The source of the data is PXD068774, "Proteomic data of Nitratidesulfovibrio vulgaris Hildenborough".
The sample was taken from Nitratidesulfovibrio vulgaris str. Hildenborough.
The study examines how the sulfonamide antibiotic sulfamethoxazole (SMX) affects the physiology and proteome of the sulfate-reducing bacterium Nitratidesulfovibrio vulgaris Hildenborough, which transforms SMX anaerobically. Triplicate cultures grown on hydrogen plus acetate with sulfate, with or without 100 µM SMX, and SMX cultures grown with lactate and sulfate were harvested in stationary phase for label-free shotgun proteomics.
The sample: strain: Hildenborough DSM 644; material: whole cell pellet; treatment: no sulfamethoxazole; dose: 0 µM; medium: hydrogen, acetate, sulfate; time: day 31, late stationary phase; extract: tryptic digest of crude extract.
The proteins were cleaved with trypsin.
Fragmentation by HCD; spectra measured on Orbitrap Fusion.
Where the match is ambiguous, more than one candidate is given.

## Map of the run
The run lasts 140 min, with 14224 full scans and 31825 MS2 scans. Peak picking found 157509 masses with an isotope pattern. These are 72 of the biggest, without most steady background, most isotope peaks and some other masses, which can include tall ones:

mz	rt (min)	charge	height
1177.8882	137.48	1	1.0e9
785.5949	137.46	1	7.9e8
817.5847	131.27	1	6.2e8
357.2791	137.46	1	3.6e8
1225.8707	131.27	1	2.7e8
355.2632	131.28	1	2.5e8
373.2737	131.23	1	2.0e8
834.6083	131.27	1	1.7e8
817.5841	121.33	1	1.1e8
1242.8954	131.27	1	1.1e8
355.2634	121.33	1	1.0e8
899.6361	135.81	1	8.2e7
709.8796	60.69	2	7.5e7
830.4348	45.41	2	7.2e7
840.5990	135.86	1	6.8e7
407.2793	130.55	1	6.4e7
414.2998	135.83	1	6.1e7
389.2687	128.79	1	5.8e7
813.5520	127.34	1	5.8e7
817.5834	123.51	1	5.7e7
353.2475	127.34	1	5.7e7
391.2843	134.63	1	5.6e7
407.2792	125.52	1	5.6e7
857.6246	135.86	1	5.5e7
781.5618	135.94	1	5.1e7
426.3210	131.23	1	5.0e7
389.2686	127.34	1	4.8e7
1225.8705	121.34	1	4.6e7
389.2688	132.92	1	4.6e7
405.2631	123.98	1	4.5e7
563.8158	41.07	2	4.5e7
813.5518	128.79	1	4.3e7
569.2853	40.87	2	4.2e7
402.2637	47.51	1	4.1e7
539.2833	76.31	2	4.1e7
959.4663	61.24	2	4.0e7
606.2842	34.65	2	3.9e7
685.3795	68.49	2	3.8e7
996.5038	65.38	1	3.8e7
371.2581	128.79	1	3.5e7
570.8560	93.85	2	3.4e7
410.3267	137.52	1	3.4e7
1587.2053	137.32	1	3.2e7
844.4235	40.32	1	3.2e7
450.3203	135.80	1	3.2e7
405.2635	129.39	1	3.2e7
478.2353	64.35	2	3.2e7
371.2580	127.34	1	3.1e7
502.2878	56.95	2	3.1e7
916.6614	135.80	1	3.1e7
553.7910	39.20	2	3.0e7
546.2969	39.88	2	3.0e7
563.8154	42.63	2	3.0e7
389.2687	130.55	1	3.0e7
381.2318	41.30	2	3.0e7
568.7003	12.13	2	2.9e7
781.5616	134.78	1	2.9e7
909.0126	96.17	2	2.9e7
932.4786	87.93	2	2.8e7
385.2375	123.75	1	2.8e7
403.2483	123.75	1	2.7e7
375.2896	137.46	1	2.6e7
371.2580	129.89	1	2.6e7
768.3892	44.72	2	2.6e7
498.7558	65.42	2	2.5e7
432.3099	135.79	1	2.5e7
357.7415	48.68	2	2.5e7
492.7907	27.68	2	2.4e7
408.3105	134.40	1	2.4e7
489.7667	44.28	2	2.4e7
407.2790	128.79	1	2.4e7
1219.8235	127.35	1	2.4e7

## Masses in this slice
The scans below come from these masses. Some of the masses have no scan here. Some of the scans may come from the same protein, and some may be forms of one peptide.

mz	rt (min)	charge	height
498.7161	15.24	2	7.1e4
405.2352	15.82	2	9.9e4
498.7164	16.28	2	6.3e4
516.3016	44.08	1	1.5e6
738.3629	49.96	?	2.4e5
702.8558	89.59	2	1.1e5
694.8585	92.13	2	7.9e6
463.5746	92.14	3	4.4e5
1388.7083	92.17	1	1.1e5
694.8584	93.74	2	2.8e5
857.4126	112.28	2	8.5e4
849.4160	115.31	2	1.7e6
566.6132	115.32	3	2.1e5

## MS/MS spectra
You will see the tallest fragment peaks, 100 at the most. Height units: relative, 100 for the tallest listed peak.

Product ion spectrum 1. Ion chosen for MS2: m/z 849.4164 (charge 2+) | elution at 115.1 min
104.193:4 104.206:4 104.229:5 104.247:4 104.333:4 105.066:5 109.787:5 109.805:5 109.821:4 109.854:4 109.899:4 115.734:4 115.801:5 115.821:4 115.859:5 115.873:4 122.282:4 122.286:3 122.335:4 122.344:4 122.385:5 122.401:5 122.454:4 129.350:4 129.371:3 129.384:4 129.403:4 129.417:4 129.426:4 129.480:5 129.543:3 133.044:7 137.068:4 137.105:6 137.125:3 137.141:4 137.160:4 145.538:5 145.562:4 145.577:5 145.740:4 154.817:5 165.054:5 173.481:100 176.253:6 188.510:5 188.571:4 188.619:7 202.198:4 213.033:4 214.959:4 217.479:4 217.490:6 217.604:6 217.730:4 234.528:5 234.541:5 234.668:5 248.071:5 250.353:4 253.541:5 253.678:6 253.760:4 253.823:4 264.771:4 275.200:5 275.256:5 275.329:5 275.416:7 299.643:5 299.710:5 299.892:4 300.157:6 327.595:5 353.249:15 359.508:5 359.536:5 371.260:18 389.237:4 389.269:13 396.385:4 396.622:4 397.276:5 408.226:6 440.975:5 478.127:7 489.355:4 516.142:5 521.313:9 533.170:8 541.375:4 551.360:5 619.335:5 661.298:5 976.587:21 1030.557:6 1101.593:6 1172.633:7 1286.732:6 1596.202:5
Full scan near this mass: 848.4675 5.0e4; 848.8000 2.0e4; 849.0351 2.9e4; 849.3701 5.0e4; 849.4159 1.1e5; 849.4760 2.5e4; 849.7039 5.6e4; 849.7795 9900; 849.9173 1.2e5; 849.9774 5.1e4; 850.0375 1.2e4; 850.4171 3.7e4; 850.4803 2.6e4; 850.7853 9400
Interpreted peaks:
408.226,y_3
521.313,y_4
976.587,y_9
248.071,b_2
478.127,b_4
133.044,imm. C(cam)
Matches:
  SC[+57.0215]DDMIGALTLLFNK, highly likely, 90%
Source protein: ATP synthase gamma chain (atpG, Q72E03)
Looks chimeric with: EGLLLAASQLEGIVER (2+, m/z 849.48): b_3 300.157, y_9 1030.557, y_10 1101.593, y_11 1172.633

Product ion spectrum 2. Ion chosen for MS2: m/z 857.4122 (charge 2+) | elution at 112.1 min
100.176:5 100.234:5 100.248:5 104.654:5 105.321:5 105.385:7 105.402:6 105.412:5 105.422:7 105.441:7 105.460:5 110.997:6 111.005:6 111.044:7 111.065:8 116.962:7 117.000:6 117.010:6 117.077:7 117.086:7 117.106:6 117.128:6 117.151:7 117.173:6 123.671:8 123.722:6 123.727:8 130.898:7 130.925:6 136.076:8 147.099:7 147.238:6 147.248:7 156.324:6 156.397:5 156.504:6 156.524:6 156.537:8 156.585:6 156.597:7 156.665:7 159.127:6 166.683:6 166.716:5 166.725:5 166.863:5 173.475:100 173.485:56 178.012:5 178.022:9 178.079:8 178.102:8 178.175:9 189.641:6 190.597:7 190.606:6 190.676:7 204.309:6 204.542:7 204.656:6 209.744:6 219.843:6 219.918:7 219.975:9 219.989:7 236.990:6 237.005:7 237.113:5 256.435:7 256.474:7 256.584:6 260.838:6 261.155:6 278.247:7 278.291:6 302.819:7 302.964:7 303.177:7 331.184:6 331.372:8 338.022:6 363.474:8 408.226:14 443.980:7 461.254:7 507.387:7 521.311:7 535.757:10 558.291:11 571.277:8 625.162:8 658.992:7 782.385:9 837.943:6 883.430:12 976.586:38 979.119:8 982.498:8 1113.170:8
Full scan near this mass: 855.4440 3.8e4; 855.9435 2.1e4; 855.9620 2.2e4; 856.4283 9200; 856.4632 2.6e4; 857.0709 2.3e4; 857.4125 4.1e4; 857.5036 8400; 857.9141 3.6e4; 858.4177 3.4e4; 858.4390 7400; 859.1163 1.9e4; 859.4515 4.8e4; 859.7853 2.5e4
Compared with scan 1, this peptide measures about 15.99 Da heavier. Recurring here: that scan's y_3, y_4 and y_9.
Interpreted peaks:
261.155,y_2
408.226,y_3
521.311,y_4
976.586,y_9
625.162,b_5
Matches:
  SC[+57.0215]DDM[+15.9949]IGALTLLFNK, highly likely, 90%
Source protein: ATP synthase gamma chain (atpG, Q72E03)

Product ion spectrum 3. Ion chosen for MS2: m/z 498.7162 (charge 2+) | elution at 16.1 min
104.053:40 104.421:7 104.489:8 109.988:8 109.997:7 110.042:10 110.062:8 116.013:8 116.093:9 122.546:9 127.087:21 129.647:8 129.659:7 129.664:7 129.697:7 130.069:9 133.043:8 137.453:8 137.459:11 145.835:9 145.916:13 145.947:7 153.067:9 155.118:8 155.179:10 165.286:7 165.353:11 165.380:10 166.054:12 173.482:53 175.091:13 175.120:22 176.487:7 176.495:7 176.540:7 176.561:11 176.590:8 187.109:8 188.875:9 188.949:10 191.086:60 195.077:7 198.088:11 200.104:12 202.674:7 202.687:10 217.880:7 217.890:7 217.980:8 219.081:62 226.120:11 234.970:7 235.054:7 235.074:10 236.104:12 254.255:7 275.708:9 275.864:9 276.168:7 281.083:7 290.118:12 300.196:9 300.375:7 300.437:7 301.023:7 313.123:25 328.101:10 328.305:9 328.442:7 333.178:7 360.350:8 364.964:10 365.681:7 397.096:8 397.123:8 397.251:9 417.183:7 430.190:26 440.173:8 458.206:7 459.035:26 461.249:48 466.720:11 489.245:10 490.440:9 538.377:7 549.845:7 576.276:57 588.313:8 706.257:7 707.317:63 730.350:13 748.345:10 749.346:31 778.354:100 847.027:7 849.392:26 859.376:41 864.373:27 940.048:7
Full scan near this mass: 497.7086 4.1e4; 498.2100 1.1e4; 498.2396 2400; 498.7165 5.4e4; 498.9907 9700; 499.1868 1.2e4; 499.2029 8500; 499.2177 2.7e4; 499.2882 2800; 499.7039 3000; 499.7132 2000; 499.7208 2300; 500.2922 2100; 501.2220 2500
Interpreted peaks:
175.120,y_1
276.168,y_2
461.249,y_4
576.276,y_5
707.317,y_6
778.354,y_7
849.392,y_8
219.081,b_2
290.118,b_3
226.120,b_3-CH4SO
191.086,a_2
466.720,precursor-CH4SO++
104.053,imm. M
Matches:
  M[+15.9949]AAMDNATR, almost certain, 99%
Source protein: ATP synthase gamma chain (atpG, Q72E03)

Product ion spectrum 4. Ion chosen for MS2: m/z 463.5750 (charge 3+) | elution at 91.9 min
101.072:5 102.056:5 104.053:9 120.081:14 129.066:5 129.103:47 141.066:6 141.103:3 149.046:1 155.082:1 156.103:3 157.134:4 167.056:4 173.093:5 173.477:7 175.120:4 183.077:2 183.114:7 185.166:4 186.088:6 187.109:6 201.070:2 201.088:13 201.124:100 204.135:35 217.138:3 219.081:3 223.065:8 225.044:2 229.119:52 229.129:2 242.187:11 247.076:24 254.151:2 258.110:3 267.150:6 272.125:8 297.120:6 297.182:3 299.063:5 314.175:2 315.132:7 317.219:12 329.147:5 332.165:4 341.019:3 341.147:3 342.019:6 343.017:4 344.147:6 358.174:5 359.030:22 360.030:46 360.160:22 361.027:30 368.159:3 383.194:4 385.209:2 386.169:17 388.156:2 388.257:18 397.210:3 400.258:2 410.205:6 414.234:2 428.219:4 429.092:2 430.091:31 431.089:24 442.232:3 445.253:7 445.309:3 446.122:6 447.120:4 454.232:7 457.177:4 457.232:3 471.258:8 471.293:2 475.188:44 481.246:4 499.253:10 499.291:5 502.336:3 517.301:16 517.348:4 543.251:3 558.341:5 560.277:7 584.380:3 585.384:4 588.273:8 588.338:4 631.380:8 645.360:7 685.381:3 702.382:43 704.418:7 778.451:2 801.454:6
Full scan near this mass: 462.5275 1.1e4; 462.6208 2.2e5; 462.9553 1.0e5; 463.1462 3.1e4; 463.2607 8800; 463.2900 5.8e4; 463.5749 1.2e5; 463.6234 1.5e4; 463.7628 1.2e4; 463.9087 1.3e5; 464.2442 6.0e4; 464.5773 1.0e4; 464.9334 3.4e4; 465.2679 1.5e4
Interpreted peaks:
204.135,y_2
317.219,y_3
388.257,y_4
517.301,y_5
588.338,y_6
645.360,y_7
702.382,y_8
801.454,y_9
229.119,b_2
360.160,b_3
475.188,b_4
588.273,b_5
187.109,y_2-NH3
499.291,y_5-H2O
314.175,y_7-H2O++
457.177,b_4-H2O
201.124,a_2
332.165,a_3
560.277,a_5
101.072,GA-CO internal
129.066,GA internal
173.093,AE-CO internal
183.077,AE-H2O internal
186.088,GGA internal
201.088,AE internal
219.081,MD-CO internal
242.187,LK internal
247.076,MD internal
258.110,GAE internal
272.125,AEA internal
315.132,GGAE internal
329.147,GAEA internal
385.209,DIVG internal
102.056,imm. E
104.053,imm. M
Matches:
  DLMDIVGGAEALKG, almost certain, 99%
Source protein: ATP synthase gamma chain (atpG, Q72E03)
Looks chimeric with: KATVALVADTLRK (3+, m/z 462.62): b_4 400.258, b_5 471.293, y_4 517.348, b_6 584.380

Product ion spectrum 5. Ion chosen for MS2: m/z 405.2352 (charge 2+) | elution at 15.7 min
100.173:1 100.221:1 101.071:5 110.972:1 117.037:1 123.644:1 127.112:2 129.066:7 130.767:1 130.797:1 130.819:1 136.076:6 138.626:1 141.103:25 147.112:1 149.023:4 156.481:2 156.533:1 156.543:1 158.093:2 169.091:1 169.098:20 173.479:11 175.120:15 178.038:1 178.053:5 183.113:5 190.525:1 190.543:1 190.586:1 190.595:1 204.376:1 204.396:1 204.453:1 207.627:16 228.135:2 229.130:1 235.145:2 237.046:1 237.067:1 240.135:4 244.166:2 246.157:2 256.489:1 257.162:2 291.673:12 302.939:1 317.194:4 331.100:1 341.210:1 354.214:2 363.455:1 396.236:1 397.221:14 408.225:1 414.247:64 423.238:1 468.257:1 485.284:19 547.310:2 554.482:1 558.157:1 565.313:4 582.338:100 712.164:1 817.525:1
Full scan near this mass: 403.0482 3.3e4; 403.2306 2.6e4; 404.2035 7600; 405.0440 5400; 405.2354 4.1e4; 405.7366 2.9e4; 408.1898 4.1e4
Interpreted peaks:
175.120,y_1
246.157,y_2
317.194,y_3
414.247,y_4
207.627,y_4++
485.284,y_5
582.338,y_6
291.673,y_6++
341.210,y_7++
129.066,b_2
228.135,b_3
158.093,y_1-NH3
229.130,y_2-NH3
396.236,y_4-H2O
397.221,y_4-NH3
468.257,y_5-NH3
565.313,y_6-NH3
101.071,a_2
141.103,PA-CO internal
169.098,PA internal
240.135,APA internal
408.225,PAPAA internal
Matches:
  GAVPAPAAR, almost certain, 99%
Source protein: Outer membrane transport protein, OmpP1/FadL/TodX family (DVU_1548, Q72BT6)

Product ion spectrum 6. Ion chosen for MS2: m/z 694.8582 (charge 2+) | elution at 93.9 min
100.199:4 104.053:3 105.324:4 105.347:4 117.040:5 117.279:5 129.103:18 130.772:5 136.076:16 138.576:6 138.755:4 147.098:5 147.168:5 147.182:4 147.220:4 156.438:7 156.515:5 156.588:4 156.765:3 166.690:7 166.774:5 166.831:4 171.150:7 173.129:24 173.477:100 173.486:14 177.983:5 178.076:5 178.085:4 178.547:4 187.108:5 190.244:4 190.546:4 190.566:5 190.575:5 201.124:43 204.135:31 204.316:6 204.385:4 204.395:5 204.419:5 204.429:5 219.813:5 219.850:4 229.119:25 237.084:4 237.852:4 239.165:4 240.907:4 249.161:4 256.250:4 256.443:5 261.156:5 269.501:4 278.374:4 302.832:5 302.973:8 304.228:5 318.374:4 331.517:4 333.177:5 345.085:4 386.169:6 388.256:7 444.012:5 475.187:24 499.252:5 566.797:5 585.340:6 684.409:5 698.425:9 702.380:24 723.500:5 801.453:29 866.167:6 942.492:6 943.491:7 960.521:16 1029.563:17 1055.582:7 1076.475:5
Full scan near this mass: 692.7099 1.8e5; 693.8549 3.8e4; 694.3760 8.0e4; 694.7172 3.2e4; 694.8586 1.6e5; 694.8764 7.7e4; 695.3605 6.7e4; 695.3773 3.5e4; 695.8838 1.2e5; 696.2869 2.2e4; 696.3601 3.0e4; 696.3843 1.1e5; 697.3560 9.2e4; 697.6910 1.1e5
The same neutral mass as scan 4, in a different charge state, but 2 min later. The peaks in common include scan 4's b_2, b_4, y_2, y_4, y_8 and y_9.
Interpreted peaks:
204.135,y_2
388.256,y_4
702.380,y_8
801.453,y_9
1029.563,y_11
229.119,b_2
475.187,b_4
187.108,y_2-NH3
201.124,a_2
104.053,imm. M
Matches:
  DLMDIVGGAEALKG, almost certain, 99%
Source protein: ATP synthase gamma chain (atpG, Q72E03)

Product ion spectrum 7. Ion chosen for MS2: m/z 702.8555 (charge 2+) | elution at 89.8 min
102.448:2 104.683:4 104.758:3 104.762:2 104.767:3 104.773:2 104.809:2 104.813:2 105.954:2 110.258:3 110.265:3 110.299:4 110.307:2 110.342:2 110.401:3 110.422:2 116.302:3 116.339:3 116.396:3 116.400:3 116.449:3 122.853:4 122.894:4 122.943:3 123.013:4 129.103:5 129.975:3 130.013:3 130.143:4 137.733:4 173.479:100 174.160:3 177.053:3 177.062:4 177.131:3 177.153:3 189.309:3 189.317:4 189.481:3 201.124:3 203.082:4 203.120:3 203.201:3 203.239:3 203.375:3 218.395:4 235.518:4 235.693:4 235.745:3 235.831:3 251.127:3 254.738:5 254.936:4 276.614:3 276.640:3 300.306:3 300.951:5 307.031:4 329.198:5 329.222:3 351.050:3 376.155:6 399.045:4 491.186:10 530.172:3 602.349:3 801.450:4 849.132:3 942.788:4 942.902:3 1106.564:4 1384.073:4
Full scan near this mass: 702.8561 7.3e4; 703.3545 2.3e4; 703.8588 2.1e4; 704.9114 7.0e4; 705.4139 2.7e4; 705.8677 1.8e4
Against scan 4, this peptide measures about 15.99 Da heavier. The peaks in common include scan 4's y_9. Moved by the same mass: scan 4's b_3 to 376.155, b_4 to 491.186.
Interpreted peaks:
801.450,y_9
376.155,b_3
491.186,b_4
201.124,a_2
Matches:
  DLM[+15.9949]DIVGGAEALKG, about even, 60%
Source protein: ATP synthase gamma chain (atpG, Q72E03), if the peptide is right

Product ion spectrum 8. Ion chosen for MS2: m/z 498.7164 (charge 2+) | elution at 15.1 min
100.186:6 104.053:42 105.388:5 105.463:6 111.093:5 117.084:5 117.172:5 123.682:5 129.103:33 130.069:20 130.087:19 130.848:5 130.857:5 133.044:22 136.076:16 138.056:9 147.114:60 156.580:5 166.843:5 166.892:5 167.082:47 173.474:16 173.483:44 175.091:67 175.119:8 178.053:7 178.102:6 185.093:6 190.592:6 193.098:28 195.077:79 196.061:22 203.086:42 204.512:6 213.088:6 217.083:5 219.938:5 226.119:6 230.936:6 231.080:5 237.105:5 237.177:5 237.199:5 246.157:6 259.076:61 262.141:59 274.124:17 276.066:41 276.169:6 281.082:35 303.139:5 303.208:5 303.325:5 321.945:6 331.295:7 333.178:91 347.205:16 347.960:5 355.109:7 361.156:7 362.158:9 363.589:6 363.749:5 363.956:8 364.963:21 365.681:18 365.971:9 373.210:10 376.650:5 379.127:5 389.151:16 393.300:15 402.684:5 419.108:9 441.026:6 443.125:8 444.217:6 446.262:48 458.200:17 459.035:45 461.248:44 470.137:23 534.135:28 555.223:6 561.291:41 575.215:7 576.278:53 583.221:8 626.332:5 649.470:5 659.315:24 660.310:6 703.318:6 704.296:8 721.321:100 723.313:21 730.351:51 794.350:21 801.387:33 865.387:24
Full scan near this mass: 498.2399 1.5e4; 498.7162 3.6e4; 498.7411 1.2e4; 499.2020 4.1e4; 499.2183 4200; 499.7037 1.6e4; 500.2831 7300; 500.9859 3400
Same precursor as scan 3. A modification may sit on another residue here, which would move the fragments between the two sites. The peaks in common include scan 3's y_1, y_2, y_4 and y_5.
Interpreted peaks:
175.119,y_1
276.169,y_2
347.205,y_3
461.248,y_4
576.278,y_5
723.313,y_6
362.158,y_6++
794.350,y_7
865.387,y_8
203.086,b_2
274.124,b_3
659.315,y_6-CH4SO
730.351,y_7-CH4SO
801.387,y_8-CH4SO
175.091,a_2
104.053,imm. M
Matches:
  MAAM[+15.9949]DNATR, almost certain, 99%
Source protein: ATP synthase gamma chain (atpG, Q72E03)

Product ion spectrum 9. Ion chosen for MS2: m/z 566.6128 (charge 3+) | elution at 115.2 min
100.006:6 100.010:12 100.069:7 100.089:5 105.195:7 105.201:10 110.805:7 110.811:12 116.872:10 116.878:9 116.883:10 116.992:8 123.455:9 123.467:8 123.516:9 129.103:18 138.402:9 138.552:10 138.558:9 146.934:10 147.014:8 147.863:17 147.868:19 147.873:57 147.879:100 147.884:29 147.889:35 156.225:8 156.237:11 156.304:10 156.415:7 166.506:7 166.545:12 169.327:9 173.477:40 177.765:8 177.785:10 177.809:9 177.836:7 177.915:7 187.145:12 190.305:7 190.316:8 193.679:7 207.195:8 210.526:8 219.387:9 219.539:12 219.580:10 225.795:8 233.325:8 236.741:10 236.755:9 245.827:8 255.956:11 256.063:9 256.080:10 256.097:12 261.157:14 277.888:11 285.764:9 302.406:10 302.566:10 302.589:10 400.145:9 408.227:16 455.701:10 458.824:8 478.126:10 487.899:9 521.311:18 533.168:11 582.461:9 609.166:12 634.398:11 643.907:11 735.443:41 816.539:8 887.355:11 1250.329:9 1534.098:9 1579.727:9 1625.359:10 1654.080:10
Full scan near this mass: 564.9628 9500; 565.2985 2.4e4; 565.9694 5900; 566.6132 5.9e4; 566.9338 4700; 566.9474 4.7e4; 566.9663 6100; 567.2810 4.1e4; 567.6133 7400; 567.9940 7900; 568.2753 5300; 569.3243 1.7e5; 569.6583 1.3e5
The same neutral mass as scan 1, in a different charge state and at about the same time. Recurring here: that scan's b_4, y_3 and y_4.
Interpreted peaks:
261.157,y_2
408.227,y_3
521.311,y_4
634.398,y_5
735.443,y_6
478.126,b_4
609.166,b_5
129.103,y_1-H2O
Matches:
  SC[+57.0215]DDMIGALTLLFNK, highly likely, 90%
Source protein: ATP synthase gamma chain (atpG, Q72E03)

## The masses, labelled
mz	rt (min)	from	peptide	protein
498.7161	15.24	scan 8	MAAM[+15.9949]DNATR	atpG
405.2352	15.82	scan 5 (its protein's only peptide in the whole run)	GAVPAPAAR	Outer membrane transport protein, OmpP1/FadL/TodX family (Q72BT6) (rests on one peptide)
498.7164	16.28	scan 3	M[+15.9949]AAMDNATR	atpG
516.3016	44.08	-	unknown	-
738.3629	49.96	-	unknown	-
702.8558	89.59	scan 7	DLM[+15.9949]DIVGGAEALKG (uncertain)	atpG, if the peptide is right
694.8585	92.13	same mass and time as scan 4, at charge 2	DLMDIVGGAEALKG	atpG
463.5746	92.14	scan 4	DLMDIVGGAEALKG	atpG
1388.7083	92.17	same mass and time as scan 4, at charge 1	DLMDIVGGAEALKG	atpG
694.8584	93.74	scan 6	DLMDIVGGAEALKG	atpG
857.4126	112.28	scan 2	SC[+57.0215]DDM[+15.9949]IGALTLLFNK	atpG
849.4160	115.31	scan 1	SC[+57.0215]DDMIGALTLLFNK	atpG
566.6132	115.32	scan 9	SC[+57.0215]DDMIGALTLLFNK	atpG

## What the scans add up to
- Scans 1, 2, 3, 4, 6, 8 and 9: 3 peptides of ATP synthase gamma chain (atpG, Q72E03). These scans cover residues 246-269 and 278-291 of its 291 residues. Scan 7 may belong here too.